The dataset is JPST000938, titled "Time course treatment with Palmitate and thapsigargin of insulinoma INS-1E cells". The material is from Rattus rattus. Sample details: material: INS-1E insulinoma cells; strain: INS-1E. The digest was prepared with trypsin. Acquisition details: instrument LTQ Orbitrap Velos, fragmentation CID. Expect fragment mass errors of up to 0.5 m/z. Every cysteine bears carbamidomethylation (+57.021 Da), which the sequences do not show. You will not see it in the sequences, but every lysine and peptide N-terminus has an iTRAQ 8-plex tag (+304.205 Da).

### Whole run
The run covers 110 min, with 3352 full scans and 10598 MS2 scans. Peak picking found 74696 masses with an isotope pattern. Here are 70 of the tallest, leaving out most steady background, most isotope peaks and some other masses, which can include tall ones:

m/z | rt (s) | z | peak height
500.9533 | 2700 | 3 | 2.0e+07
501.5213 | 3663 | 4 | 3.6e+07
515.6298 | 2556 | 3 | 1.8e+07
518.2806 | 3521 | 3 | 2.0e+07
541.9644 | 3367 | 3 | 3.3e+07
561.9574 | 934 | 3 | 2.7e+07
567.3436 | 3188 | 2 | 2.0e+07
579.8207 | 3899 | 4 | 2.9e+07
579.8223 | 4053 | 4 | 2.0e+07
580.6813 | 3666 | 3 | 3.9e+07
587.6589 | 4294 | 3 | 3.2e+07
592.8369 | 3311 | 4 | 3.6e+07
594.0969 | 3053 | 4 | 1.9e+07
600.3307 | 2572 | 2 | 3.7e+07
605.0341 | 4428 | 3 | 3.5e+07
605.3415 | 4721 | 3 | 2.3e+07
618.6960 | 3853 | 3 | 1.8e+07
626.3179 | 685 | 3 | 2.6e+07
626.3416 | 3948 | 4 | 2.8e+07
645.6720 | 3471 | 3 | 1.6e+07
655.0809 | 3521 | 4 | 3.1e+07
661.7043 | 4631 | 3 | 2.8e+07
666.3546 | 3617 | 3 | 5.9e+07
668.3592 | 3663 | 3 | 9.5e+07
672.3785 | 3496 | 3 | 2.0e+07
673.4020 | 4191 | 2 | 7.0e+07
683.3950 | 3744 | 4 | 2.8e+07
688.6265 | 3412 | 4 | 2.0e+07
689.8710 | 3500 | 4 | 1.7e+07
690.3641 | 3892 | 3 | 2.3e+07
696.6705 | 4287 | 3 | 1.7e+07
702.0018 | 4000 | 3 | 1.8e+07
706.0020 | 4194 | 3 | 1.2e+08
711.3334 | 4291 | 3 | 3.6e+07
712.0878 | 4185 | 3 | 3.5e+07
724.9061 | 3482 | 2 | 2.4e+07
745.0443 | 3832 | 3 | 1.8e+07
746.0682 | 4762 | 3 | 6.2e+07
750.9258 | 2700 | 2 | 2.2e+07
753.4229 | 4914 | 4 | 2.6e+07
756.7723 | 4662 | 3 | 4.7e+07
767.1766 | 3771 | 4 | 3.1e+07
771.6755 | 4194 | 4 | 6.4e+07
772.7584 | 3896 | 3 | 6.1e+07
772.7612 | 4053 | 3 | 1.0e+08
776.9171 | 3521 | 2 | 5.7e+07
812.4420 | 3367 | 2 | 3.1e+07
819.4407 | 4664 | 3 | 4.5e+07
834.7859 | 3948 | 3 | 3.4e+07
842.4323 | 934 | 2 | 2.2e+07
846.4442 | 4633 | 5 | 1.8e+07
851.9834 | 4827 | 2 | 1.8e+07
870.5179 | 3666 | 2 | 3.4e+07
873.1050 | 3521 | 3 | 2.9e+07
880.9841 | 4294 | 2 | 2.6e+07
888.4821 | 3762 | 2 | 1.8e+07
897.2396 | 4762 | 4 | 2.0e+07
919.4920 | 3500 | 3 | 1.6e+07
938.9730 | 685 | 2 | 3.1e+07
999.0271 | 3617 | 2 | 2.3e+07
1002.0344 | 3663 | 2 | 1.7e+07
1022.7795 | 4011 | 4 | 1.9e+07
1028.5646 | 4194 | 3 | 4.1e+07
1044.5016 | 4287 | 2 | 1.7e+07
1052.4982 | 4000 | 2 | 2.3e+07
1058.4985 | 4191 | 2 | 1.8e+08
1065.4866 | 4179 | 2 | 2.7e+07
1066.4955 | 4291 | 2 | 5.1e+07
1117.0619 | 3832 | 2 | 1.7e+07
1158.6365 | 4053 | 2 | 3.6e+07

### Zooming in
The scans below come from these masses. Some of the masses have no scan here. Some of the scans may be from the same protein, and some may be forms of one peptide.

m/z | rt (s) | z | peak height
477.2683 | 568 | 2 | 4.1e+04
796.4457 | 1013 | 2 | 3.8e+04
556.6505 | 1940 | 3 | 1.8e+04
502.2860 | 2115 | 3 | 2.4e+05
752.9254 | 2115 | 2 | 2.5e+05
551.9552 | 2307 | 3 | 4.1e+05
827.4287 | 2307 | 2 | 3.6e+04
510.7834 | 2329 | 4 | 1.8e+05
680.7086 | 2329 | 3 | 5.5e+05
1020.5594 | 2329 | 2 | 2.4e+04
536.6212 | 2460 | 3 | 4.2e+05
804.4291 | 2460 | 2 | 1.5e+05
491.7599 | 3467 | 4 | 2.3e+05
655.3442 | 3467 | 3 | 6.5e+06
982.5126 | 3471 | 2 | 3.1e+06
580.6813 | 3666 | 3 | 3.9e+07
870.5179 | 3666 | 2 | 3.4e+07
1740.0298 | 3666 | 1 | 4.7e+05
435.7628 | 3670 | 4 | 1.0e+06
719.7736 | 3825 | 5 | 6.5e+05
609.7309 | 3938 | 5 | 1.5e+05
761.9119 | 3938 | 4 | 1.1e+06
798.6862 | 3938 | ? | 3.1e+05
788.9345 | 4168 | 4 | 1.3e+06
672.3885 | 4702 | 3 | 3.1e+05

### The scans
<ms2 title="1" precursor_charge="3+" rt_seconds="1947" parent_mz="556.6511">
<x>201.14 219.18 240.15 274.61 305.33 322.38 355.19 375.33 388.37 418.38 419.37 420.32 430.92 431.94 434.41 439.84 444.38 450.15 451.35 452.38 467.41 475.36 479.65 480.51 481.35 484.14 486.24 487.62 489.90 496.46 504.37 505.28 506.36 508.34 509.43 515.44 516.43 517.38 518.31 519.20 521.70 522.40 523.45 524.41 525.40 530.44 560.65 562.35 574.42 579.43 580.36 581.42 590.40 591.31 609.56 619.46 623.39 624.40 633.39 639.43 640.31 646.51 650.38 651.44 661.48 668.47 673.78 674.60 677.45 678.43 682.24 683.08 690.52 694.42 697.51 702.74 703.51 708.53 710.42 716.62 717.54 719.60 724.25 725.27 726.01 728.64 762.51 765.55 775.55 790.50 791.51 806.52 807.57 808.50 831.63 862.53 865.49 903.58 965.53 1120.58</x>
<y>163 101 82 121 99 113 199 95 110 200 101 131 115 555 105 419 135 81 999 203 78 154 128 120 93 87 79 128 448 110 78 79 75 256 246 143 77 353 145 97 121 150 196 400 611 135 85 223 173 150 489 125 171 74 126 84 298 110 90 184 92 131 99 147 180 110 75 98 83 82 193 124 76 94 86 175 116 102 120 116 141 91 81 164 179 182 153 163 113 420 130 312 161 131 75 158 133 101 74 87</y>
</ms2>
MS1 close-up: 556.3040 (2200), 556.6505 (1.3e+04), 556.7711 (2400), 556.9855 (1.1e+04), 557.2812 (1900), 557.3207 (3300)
Labelled peaks: 451.35 = y(1) +K, 580.36 = y(2) +E, 651.44 = y(3) +A, 765.55 = y(4) +N, 418.38 = b(1) +L, 517.38 = b(2) +V, 646.51 = b(3) +E, 775.55 = b(4) +E, 388.37 = b(4)²⁺, 903.58 = b(5) +Q, 609.56 = b(8)²⁺ +NAE, 518.31 = b(2) 13C, 581.42 = y(2) 13C
ID: LVEEQNAEK (prob. 0.90)
Source protein: DnaJ heat shock protein family (Hsp40) member C21 (Dnajc21, A0A0G2QC19, Rattus norvegicus)

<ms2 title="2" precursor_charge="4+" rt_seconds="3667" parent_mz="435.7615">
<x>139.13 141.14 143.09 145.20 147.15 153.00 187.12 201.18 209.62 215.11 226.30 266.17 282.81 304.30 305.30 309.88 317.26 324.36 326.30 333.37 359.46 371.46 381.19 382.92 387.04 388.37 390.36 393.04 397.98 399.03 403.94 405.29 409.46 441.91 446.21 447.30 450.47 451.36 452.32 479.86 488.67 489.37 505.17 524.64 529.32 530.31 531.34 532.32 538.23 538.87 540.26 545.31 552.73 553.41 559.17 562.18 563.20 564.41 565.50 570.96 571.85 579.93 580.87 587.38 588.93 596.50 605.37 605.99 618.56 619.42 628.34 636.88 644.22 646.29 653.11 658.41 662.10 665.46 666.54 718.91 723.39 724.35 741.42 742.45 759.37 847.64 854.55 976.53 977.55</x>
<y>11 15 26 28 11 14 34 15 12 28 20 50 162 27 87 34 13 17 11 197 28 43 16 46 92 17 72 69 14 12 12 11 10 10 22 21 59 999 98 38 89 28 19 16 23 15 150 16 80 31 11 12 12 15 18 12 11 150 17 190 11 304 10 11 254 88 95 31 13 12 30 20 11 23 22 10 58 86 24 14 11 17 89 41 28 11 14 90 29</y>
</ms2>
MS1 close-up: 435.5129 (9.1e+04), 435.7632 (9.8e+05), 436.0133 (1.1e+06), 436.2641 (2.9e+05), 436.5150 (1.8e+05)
Labelled peaks: 451.36 = y(1) +K, 564.41 = y(2) +I, 282.81 = y(2)²⁺, 665.46 = y(3) +T, 333.37 = y(3)²⁺, 382.92 = y(4)²⁺ +V, 605.37 = y(8)²⁺, 662.10 = y(9)²⁺ +L, 531.34 = b(2) +LL, 976.53 = b(6), 488.67 = b(6)²⁺, 538.23 = b(7)²⁺ +V, 588.93 = b(8)²⁺ +T, 596.50 = y(8)-H2O²⁺, 479.86 = b(6)-H2O²⁺, 529.32 = b(7)-H2O²⁺, 579.93 = b(8)-H2O²⁺, 390.36 = a(1), 452.32 = y(1) 13C, 532.32 = b(2) 13C, 565.50 = y(2) 13C, 666.54 = y(3) 13C, 977.55 = b(6) 13C
ID: LLSNDEVTIK (prob. 0.99)
Source protein: RCG52996, isoform CRA_a (Tfg, Q6AYR1, Rattus norvegicus)

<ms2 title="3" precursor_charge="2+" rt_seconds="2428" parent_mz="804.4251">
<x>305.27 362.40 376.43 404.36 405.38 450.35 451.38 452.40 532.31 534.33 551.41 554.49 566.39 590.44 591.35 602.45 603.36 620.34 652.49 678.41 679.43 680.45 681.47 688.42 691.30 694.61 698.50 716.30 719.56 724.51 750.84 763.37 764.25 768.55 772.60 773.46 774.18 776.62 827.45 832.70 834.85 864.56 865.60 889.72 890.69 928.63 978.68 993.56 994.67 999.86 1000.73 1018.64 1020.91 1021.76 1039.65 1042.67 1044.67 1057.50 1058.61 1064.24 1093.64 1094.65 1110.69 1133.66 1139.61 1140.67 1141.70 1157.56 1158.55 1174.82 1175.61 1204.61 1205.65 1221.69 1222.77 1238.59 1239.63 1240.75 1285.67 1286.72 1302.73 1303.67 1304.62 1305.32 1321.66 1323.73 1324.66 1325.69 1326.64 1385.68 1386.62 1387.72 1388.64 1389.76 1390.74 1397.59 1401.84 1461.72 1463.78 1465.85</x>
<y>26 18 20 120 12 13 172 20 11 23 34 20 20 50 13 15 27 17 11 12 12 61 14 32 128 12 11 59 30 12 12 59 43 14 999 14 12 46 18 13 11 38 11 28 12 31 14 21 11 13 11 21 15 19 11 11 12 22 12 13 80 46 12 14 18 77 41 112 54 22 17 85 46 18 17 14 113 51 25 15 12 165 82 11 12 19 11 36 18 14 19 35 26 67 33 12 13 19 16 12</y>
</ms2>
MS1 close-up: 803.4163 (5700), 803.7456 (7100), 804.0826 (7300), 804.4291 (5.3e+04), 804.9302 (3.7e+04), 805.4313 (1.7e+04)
Labelled peaks: 451.38 = y(1) +K, 566.39 = y(2) +D, 928.63 = y(5) +M[Oxidation]SQ, 1057.50 = y(6) +E, 1204.61 = y(7) +F, 404.36 = b(1) +V, 551.41 = b(2) +F, 680.45 = b(3) +E, 1157.56 = b(7), 534.33 = b(2)-NH3, 1140.67 = b(7)-NH3, 376.43 = a(1), 405.38 = b(1) 13C, 452.40 = y(1) 13C, 681.47 = b(3) 13C, 1058.61 = y(6) 13C, 1141.70 = b(7)-NH3 13C, 1158.55 = b(7) 13C, 1205.65 = y(7) 13C
ID: VFEM[Oxidation]SQDK (prob. 0.90)
Source protein: DNA replication licensing factor MCM6 (Mcm6, A0ABK0L4H1, Rattus norvegicus)

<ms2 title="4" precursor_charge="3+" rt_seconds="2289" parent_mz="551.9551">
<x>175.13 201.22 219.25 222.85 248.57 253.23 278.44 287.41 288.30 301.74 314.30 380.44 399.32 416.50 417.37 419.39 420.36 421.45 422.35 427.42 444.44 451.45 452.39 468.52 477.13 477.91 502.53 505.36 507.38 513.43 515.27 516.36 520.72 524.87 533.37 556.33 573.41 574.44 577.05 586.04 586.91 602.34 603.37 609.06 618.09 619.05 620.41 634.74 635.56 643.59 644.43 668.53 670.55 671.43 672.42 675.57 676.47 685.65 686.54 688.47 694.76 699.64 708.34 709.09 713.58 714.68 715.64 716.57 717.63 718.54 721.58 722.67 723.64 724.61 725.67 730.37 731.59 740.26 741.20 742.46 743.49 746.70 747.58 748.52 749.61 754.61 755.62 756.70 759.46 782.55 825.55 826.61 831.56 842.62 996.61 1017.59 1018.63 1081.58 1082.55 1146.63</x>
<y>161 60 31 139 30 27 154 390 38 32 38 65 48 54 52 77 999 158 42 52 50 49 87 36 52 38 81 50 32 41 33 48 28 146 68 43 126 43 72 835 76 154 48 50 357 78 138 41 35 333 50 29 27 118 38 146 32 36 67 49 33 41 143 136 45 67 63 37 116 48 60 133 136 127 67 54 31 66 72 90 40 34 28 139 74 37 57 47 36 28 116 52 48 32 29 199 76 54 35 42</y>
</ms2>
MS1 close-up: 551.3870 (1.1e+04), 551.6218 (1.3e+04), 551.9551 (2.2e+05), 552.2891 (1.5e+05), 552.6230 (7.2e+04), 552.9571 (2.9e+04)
Labelled peaks: 175.13 = y(1) +R, 444.44 = y(3) +LR, 222.85 = y(3)²⁺, 573.41 = y(4) +E, 287.41 = y(4)²⁺, 688.47 = y(5) +D, 759.46 = y(6) +A, 618.09 = y(10)²⁺, 420.36 = b(1) +D, 533.37 = b(2) +L, 620.41 = b(3) +S, 748.52 = b(4) +Q, 1081.58 = b(7) +M[Oxidation]AD, 556.33 = y(4)-NH3, 671.43 = y(5)-NH3, 742.46 = y(6)-NH3, 602.34 = b(3)-H2O, 505.36 = a(2), 421.45 = b(1) 13C, 574.44 = y(4) 13C, 603.37 = b(3)-H2O 13C, 672.42 = y(5)-NH3 13C, 743.49 = y(6)-NH3 13C, 749.61 = b(4) 13C, 1082.55 = b(7) 13C
ID: DLSQM[Oxidation]ADELRR (prob. 0.99)
Source protein: N-terminal amino-acid N(alpha)-acetyltransferase NatA (Txnl4a, A0A0G2K7P4, Rattus norvegicus)

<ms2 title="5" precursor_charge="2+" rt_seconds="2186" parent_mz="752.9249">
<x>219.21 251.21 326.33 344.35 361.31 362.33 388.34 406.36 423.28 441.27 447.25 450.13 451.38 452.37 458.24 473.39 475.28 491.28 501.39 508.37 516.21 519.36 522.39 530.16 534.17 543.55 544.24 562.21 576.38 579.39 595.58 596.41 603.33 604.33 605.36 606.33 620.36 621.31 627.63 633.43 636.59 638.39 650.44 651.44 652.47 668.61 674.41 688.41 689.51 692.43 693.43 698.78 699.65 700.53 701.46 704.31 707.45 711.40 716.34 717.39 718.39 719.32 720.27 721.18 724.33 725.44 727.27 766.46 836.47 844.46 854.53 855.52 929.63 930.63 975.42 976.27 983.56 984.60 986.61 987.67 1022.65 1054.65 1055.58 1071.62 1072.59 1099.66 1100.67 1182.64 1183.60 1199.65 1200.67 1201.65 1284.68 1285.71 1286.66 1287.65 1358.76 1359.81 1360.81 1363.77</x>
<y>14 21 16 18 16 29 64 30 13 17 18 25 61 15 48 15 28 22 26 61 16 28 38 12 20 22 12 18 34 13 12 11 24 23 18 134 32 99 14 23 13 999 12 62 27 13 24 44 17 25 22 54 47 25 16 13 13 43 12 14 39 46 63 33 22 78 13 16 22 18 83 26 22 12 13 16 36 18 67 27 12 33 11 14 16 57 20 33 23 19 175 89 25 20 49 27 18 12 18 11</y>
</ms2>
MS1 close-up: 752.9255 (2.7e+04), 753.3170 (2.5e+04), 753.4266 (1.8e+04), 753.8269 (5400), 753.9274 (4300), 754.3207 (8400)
Labelled peaks: 451.38 = y(1) +K, 522.39 = y(2) +A, 651.44 = y(3) +E, 929.63 = y(5) +YD, 986.61 = y(6) +G, 1099.66 = y(7) +L, 406.36 = b(1) +T, 519.36 = b(2) +L, 576.38 = b(3) +G, 854.53 = b(5) +YD, 983.56 = b(6) +E, 1054.65 = b(7) +A, 633.43 = y(3)-H2O, 501.39 = b(2)-H2O, 836.47 = b(5)-H2O, 452.37 = y(1) 13C, 652.47 = y(3) 13C, 855.52 = b(5) 13C, 930.63 = y(5) 13C, 984.60 = b(6) 13C, 987.67 = y(6) 13C, 1055.58 = b(7) 13C, 1100.67 = y(7) 13C
ID: TLGYDEAK (prob. 0.90)
Source protein: Espin (Espn, Q63618, Rattus norvegicus)

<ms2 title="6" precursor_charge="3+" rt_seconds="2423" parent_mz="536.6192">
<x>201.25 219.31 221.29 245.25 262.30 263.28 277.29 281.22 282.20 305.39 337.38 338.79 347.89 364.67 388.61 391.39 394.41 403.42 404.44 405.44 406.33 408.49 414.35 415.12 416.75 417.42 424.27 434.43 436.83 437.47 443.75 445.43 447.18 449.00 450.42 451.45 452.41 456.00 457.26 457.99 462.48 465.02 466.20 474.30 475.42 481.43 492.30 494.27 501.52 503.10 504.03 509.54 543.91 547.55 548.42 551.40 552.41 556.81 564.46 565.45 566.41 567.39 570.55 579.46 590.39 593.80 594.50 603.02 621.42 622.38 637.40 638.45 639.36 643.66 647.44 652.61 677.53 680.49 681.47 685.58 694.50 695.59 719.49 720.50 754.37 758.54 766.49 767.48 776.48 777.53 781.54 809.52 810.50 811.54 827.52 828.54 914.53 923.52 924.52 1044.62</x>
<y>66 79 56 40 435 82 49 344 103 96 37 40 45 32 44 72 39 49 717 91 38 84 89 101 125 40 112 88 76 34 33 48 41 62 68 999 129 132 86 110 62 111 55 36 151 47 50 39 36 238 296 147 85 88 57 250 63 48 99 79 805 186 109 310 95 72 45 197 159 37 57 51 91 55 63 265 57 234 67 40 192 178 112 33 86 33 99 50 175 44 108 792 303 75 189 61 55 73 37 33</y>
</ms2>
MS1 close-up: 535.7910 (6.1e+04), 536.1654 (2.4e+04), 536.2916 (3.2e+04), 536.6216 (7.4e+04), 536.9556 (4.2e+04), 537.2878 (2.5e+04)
Same neutral mass as scan 3, at another charge and at about the same time. The peaks in common include that scan's b(1), b(2), b(3), y(1) and y(2).
Labelled peaks: 451.45 = y(1) +K, 566.41 = y(2) +D, 694.50 = y(3) +Q, 781.54 = y(4) +S, 391.39 = y(4)²⁺, 465.02 = y(5)²⁺ +M[Oxidation], 603.02 = y(7)²⁺ +FE, 404.44 = b(1) +V, 551.40 = b(2) +F, 680.49 = b(3) +E, 827.52 = b(4) +M[Oxidation], 414.35 = b(4)²⁺, 914.53 = b(5) +S, 457.99 = b(5)²⁺, 579.46 = b(7)²⁺ +QD, 456.00 = y(5)-H2O²⁺, 809.52 = b(4)-H2O, 570.55 = b(7)-H2O²⁺, 405.44 = b(1) 13C, 452.41 = y(1) 13C, 552.41 = b(2) 13C, 567.39 = y(2) 13C, 681.47 = b(3) 13C, 810.50 = b(4)-H2O 13C, 828.54 = b(4) 13C
ID: VFEM[Oxidation]SQDK (prob. 0.90)
Source protein: DNA replication licensing factor MCM6 (Mcm6, A0ABK0L4H1, Rattus norvegicus)

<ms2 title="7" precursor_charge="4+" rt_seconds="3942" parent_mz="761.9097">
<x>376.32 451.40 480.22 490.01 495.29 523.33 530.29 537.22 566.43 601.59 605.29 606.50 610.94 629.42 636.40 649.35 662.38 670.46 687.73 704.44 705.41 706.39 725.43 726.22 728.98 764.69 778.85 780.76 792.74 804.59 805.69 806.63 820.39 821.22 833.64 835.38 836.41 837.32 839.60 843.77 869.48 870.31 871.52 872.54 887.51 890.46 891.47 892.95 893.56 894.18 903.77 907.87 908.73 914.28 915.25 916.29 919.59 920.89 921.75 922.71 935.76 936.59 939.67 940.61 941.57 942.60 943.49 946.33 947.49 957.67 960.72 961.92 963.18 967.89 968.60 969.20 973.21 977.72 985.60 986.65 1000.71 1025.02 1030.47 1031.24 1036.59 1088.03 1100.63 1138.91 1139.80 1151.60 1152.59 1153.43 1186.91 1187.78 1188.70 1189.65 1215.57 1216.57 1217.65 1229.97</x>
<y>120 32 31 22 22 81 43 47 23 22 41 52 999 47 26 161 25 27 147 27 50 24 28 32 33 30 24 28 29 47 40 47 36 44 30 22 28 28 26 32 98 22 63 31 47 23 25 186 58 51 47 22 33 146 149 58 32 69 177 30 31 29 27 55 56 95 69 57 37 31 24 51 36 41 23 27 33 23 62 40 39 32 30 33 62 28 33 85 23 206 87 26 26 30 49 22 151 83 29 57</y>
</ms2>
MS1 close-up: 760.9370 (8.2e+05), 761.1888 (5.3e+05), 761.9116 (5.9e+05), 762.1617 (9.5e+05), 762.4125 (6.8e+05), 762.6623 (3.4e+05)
Labelled peaks: 530.29 = y(4), 629.42 = y(5) +V, 871.52 = y(7) +EL, 610.94 = y(12)³⁺, 649.35 = y(13)³⁺ +D, 687.73 = y(14)³⁺ +D, 1138.91 = y(16)²⁺ +TD, 376.32 = b(1) +A, 523.33 = b(2) +F, 670.46 = b(3) +M[Oxidation], 985.60 = b(6) +VTD, 1100.63 = b(7) +D, 1215.57 = b(8) +D, 872.54 = y(7) 13C, 986.65 = b(6) 13C, 1216.57 = b(8) 13C
ID: AFM[Oxidation]VTDDDIRKQEELVQQVR (prob. 0.99)
Source protein: Methyl-CpG binding domain protein 3 (Mbd3, F7EY92, Rattus norvegicus)

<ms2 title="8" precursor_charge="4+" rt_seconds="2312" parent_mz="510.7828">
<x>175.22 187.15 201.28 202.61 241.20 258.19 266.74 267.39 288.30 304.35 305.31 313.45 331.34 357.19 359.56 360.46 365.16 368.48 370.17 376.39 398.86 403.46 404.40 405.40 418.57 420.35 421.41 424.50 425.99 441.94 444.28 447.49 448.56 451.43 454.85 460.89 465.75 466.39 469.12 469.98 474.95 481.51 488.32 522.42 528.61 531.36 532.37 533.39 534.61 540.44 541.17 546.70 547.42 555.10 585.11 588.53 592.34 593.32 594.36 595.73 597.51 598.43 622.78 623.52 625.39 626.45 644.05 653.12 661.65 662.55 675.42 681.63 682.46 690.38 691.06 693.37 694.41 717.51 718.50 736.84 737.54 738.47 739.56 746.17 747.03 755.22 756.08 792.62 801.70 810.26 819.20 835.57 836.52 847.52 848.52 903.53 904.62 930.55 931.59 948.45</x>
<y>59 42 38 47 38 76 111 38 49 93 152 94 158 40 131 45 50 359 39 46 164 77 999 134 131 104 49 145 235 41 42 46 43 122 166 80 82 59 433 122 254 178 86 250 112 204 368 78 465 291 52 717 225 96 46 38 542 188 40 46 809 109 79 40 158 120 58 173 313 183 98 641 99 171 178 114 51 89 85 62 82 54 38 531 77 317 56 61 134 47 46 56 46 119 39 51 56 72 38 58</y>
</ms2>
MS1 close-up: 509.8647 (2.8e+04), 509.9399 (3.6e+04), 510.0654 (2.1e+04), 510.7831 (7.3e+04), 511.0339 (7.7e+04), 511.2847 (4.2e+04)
Labelled peaks: 175.22 = y(1) +R, 304.35 = y(2)²⁺ +K, 368.48 = y(4)²⁺ +GA, 425.99 = y(5)²⁺ +D, 597.51 = y(8)²⁺ +TIE, 398.86 = y(8)³⁺, 460.89 = y(10)³⁺ +GE, 755.22 = y(11)²⁺ +E, 819.20 = y(12)²⁺ +Q, 404.40 = b(1) +V, 532.37 = b(2) +Q, 847.52 = b(5) +EGE, 948.45 = b(6) +T, 474.95 = b(6)²⁺, 531.36 = b(7)²⁺ +I, 522.42 = b(7)-H2O²⁺, 376.39 = a(1), 546.70 = y(12)³⁺ or y(7)²⁺, 661.65 = b(3) or y(9)²⁺, 681.63 = b(10)²⁺ or y(10)-H2O²⁺, 717.51 = b(11)²⁺ or y(4)-H2O, 405.40 = b(1) 13C, 533.39 = b(2) 13C, 848.52 = b(5) 13C
ID: VQEGETIEDGAKR (prob. 0.99)
Source protein: Oxidized purine nucleoside triphosphate hydrolase (Nudt1, P53369, Rattus norvegicus)

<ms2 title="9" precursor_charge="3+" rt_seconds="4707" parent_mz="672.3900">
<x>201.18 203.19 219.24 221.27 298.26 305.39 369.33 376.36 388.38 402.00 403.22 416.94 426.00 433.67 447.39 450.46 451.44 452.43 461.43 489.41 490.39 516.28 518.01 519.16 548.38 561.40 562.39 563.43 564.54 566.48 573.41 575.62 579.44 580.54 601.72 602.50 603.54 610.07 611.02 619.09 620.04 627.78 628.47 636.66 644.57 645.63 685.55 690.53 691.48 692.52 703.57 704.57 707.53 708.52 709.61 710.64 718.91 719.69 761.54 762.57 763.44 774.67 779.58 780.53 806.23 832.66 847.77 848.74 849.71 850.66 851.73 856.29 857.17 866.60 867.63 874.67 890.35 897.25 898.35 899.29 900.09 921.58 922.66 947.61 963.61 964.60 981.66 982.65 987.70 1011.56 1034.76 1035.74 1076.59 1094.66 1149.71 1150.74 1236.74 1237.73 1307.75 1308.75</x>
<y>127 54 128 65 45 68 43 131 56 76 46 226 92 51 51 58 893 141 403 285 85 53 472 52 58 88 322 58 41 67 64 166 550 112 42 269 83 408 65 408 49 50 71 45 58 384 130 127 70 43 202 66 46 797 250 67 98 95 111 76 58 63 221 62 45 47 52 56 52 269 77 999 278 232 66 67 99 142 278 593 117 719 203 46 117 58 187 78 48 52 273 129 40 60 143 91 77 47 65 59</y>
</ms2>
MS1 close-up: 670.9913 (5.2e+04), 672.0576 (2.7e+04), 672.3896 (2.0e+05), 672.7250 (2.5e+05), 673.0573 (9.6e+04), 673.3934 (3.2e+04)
Labelled peaks: 451.44 = y(1) +K, 579.44 = y(2) +Q, 708.52 = y(3) +E, 779.58 = y(4) +A, 866.60 = y(5) +S, 981.66 = y(6) +D, 1094.66 = y(7) +L, 707.53 = y(10)²⁺ +TFA, 376.36 = b(1) +A, 489.41 = b(2) +I, 602.50 = b(3) +L, 703.57 = b(4) +T, 850.66 = b(5) +F, 426.00 = b(5)²⁺, 921.58 = b(6) +A, 1034.76 = b(7) +L, 518.01 = b(7)²⁺, 1149.71 = b(8) +D, 575.62 = b(8)²⁺, 1236.74 = b(9) +S, 619.09 = b(9)²⁺, 718.91 = b(11)²⁺ +AE, 561.40 = y(2)-H2O, 690.53 = y(3)-H2O, 761.54 = y(4)-H2O, 963.61 = y(6)-H2O, 685.55 = b(4)-H2O, 832.66 = b(5)-H2O, 566.48 = b(8)-H2O²⁺, 610.07 = b(9)-H2O²⁺, 645.63 = b(10)-H2O²⁺, 461.43 = a(2) or b(6)²⁺, 452.43 = y(1) 13C, 490.39 = b(2) 13C, 580.54 = y(2) 13C, 603.54 = b(3) 13C, 704.57 = b(4) 13C, 709.61 = y(3) 13C, 780.53 = y(4) 13C, 851.73 = b(5) 13C, 867.63 = y(5) 13C, 922.66 = b(6) 13C, 982.65 = y(6) 13C, 1035.74 = b(7) 13C, 1150.74 = b(8) 13C, 1237.73 = b(9) 13C
ID: AILTFALDSAEQK (prob. 0.99)
Source protein: Exosome complex component RRP46 (Exosc5, A0A8I6GHQ8, Rattus norvegicus)

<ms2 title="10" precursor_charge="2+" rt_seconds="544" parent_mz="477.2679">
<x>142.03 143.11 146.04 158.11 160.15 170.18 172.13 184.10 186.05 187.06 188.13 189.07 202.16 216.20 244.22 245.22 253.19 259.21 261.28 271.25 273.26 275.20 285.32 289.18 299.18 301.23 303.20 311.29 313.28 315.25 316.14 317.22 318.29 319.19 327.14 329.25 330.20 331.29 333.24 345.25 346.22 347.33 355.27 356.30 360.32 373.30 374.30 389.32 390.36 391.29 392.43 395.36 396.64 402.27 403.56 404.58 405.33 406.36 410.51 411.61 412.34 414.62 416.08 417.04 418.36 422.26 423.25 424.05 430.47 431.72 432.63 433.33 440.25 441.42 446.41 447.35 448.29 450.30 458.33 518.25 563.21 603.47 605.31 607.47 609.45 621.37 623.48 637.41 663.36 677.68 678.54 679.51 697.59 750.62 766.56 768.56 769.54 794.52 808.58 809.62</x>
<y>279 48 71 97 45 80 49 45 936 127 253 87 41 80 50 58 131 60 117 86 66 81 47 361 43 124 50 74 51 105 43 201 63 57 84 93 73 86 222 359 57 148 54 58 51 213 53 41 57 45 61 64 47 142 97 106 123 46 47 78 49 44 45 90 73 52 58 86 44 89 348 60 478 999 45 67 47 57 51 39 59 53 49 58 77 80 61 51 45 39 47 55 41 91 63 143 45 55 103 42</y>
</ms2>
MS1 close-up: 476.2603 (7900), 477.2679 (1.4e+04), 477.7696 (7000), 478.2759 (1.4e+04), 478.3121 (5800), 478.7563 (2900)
Labelled peaks: -
ID: unidentified

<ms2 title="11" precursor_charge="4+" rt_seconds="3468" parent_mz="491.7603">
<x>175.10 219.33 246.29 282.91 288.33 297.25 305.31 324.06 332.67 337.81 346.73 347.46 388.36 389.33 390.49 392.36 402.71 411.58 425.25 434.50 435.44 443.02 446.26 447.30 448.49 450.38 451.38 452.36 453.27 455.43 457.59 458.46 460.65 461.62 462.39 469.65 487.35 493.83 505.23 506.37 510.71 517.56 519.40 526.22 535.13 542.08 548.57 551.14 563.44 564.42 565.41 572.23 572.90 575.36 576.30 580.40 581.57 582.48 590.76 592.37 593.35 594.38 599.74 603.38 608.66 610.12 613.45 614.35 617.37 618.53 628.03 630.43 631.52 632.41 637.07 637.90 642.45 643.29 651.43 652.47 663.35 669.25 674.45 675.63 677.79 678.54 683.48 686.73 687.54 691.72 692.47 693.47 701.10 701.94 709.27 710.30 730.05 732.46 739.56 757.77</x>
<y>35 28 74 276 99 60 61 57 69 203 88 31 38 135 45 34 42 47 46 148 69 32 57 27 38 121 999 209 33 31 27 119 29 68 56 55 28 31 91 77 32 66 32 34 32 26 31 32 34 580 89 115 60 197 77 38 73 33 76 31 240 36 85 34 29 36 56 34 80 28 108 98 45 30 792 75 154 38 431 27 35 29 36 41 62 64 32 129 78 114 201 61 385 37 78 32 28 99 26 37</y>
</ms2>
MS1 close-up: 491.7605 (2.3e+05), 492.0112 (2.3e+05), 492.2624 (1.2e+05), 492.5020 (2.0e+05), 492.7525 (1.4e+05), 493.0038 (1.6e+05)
Labelled peaks: 451.38 = y(1) +K, 564.42 = y(2) +L, 282.91 = y(2)²⁺, 572.23 = y(6)²⁺, 637.07 = y(7)²⁺ +E, 686.73 = y(8)²⁺ +V, 392.36 = b(1) +S, 593.35 = b(3) +NS, 692.47 = b(4) +V, 651.43 = b(8)²⁺, 701.10 = b(9)²⁺ +V, 628.03 = y(7)-H2O²⁺, 575.36 = b(3)-H2O, 642.45 = b(8)-H2O²⁺, 452.36 = y(1) 13C, 594.38 = b(3) 13C, 693.47 = b(4) 13C
ID: SNSVEM[Oxidation]DW[Dioxidation]VLK (prob. 0.85)
Source protein: Heterogeneous nuclear ribonucleoprotein H2 (Hnrnph2, Q6AY09, Rattus norvegicus)

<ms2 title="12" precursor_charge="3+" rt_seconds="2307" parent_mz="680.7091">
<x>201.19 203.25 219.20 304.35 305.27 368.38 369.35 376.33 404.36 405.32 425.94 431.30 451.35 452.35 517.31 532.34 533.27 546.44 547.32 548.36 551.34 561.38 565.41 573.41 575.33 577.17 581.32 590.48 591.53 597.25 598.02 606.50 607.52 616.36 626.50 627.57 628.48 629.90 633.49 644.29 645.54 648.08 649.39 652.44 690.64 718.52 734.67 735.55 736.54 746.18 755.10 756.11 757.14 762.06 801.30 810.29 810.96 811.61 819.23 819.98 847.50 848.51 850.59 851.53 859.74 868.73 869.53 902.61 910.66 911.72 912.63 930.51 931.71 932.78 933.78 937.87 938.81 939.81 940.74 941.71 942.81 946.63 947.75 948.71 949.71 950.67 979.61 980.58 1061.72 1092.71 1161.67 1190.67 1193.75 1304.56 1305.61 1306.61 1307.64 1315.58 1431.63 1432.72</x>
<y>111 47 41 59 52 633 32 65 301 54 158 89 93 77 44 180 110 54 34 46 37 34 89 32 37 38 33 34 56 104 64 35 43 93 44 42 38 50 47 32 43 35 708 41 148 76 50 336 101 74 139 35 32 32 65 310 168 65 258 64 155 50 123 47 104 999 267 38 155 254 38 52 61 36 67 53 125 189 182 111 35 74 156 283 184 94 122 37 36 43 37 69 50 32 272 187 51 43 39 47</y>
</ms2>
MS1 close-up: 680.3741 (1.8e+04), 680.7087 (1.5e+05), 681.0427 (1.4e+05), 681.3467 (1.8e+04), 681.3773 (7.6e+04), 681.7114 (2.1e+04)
Same neutral mass as scan 8, at another charge and at about the same time. Recurring here: scan 8's b(1), b(2), b(5), y(4)²⁺, y(5)²⁺, y(8)²⁺, y(11)²⁺ and y(12)²⁺.
Labelled peaks: 607.52 = y(2) +KR, 735.55 = y(4) +GA, 368.38 = y(4)²⁺, 850.59 = y(5) +D, 425.94 = y(5)²⁺, 979.61 = y(6) +E, 1092.71 = y(7) +I, 1193.75 = y(8) +T, 597.25 = y(8)²⁺, 690.64 = y(10)²⁺ +GE, 755.10 = y(11)²⁺ +E, 819.23 = y(12)²⁺ +Q, 404.36 = b(1) +V, 532.34 = b(2) +Q, 847.50 = b(5) +EGE, 1061.72 = b(7) +TI, 1190.67 = b(8) +E, 1305.61 = b(9) +D, 590.48 = y(2)-NH3, 930.51 = b(6)-H2O, 376.33 = a(1), 633.49 = a(3), 405.32 = b(1) 13C, 736.54 = y(4) 13C, 848.51 = b(5) 13C, 851.53 = y(5) 13C, 980.58 = y(6) 13C, 1306.61 = b(9) 13C
ID: VQEGETIEDGAKR (prob. 0.99)
Source protein: Oxidized purine nucleoside triphosphate hydrolase (Nudt1, P53369, Rattus norvegicus)

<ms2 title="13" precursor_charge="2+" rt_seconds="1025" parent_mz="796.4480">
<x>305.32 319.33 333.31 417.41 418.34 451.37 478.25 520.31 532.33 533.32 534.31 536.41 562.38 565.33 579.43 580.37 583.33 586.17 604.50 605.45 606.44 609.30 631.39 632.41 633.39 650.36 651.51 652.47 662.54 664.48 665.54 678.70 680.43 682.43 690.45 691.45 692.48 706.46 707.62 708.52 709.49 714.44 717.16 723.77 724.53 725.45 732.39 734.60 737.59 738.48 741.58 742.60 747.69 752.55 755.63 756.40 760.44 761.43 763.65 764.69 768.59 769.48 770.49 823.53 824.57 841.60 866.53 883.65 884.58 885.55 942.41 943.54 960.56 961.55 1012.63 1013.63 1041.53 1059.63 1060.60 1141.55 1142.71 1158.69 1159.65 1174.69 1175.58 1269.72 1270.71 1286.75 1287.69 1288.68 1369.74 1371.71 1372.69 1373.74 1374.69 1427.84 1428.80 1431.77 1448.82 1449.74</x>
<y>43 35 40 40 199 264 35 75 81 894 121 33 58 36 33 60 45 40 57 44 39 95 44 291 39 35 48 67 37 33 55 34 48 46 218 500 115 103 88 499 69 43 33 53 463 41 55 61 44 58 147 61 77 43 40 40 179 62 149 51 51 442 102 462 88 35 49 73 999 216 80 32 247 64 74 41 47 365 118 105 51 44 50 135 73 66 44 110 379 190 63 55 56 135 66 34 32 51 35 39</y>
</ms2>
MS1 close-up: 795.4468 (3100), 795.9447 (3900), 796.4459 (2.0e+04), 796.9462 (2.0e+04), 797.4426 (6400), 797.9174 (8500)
Labelled peaks: 451.37 = y(1) +K, 580.37 = y(2) +E, 708.52 = y(3) +Q, 823.53 = y(4) +N[Deamidated], 960.56 = y(5) +H, 1059.63 = y(6) +V, 1174.69 = y(7) +D, 418.34 = b(1) +L, 533.32 = b(2) +D, 632.41 = b(3) +V, 769.48 = b(4) +H, 884.58 = b(5) +N[Deamidated], 1012.63 = b(6) +Q, 1141.55 = b(7) +E, 562.38 = y(2)-H2O, 690.45 = y(3)-H2O, 691.45 = y(3)-NH3, 1041.53 = y(6)-H2O, 866.53 = b(5)-H2O, 604.50 = a(3), 534.31 = b(2) 13C, 633.39 = b(3) 13C, 692.48 = y(3)-NH3 13C, 709.49 = y(3) 13C, 770.49 = b(4) 13C, 824.57 = y(4) 13C, 885.55 = b(5) 13C, 961.55 = y(5) 13C, 1013.63 = b(6) 13C, 1060.60 = y(6) 13C, 1142.71 = b(7) 13C, 1175.58 = y(7) 13C
ID: LDVHN[Deamidated]QEK (prob. 0.98)
Source protein: Farnesyl pyrophosphate synthase (Fdps, P05369, Rattus norvegicus)

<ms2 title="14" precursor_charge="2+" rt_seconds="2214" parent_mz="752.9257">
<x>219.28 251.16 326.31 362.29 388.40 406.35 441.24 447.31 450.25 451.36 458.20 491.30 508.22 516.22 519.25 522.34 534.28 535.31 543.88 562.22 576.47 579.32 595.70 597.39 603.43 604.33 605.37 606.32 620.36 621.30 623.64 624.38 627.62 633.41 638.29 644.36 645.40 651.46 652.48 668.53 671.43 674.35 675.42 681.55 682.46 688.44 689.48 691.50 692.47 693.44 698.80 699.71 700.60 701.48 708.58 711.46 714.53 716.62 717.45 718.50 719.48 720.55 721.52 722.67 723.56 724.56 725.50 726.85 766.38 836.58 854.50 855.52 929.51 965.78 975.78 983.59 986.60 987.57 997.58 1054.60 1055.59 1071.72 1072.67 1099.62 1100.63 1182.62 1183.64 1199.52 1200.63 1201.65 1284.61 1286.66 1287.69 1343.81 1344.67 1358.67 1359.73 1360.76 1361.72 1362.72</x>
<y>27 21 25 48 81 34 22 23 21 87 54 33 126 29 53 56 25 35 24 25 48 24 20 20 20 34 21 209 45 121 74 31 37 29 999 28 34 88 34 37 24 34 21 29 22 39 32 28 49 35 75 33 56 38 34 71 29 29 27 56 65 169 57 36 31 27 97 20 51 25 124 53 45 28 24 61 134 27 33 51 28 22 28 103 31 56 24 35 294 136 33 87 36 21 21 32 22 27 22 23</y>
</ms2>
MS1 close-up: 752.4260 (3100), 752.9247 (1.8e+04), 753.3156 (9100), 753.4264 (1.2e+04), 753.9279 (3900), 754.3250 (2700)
The same precursor as scan 5 and at about the same time. Recurring here: that scan's b(6), b(7), y(1), y(2), y(3), y(5), y(6) and y(7).
Labelled peaks: 451.36 = y(1) +K, 522.34 = y(2) +A, 651.46 = y(3) +E, 766.38 = y(4) +D, 929.51 = y(5) +Y, 986.60 = y(6) +G, 1099.62 = y(7) +L, 406.35 = b(1) +T, 576.47 = b(3) +LG, 854.50 = b(5) +YD, 983.59 = b(6) +E, 1054.60 = b(7) +A, 633.41 = y(3)-H2O, 836.58 = b(5)-H2O, 491.30 = a(2), 711.46 = a(4), 652.48 = y(3) 13C, 855.52 = b(5) 13C, 987.57 = y(6) 13C, 1055.59 = b(7) 13C, 1100.63 = y(7) 13C
ID: TLGYDEAK (prob. 0.90)
Source protein: Espin (Espn, Q63618, Rattus norvegicus)

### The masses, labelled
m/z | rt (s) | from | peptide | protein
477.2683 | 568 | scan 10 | not assigned | -
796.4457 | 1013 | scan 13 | LDVHN[Deamidated]QEK | Fdps
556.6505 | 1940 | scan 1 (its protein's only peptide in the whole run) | LVEEQNAEK | Dnajc21 (rests on one peptide)
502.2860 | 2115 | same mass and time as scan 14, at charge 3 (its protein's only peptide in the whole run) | TLGYDEAK | Espn (rests on one peptide)
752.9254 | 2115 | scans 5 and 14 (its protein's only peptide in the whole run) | TLGYDEAK | Espn (rests on one peptide)
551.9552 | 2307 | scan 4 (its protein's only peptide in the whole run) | DLSQM[Oxidation]ADELRR | Txnl4a (rests on one peptide)
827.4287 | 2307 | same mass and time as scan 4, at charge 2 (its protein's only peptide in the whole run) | DLSQM[Oxidation]ADELRR | Txnl4a (rests on one peptide)
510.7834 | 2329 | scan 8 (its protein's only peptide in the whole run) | VQEGETIEDGAKR | Nudt1 (rests on one peptide)
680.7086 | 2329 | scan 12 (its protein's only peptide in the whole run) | VQEGETIEDGAKR | Nudt1 (rests on one peptide)
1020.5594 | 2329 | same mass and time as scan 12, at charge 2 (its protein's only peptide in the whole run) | VQEGETIEDGAKR | Nudt1 (rests on one peptide)
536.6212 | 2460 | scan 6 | VFEM[Oxidation]SQDK | Mcm6
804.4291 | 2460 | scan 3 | VFEM[Oxidation]SQDK | Mcm6
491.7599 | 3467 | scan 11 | SNSVEM[Oxidation]DW[Dioxidation]VLK | Hnrnph2
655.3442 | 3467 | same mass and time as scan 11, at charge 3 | SNSVEM[Oxidation]DW[Dioxidation]VLK | Hnrnph2
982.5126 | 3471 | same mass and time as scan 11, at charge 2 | SNSVEM[Oxidation]DW[Dioxidation]VLK | Hnrnph2
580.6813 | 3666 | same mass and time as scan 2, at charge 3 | LLSNDEVTIK | Tfg
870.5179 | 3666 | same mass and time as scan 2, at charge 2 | LLSNDEVTIK | Tfg
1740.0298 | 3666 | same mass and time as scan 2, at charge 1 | LLSNDEVTIK | Tfg
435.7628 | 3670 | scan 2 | LLSNDEVTIK | Tfg
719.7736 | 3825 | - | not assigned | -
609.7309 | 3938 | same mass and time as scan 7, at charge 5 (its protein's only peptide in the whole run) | AFM[Oxidation]VTDDDIRKQEELVQQVR | Mbd3 (rests on one peptide)
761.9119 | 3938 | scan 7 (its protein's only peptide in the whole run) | AFM[Oxidation]VTDDDIRKQEELVQQVR | Mbd3 (rests on one peptide)
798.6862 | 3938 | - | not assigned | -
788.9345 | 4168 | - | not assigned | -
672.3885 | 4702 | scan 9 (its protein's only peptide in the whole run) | AILTFALDSAEQK | Exosc5 (rests on one peptide)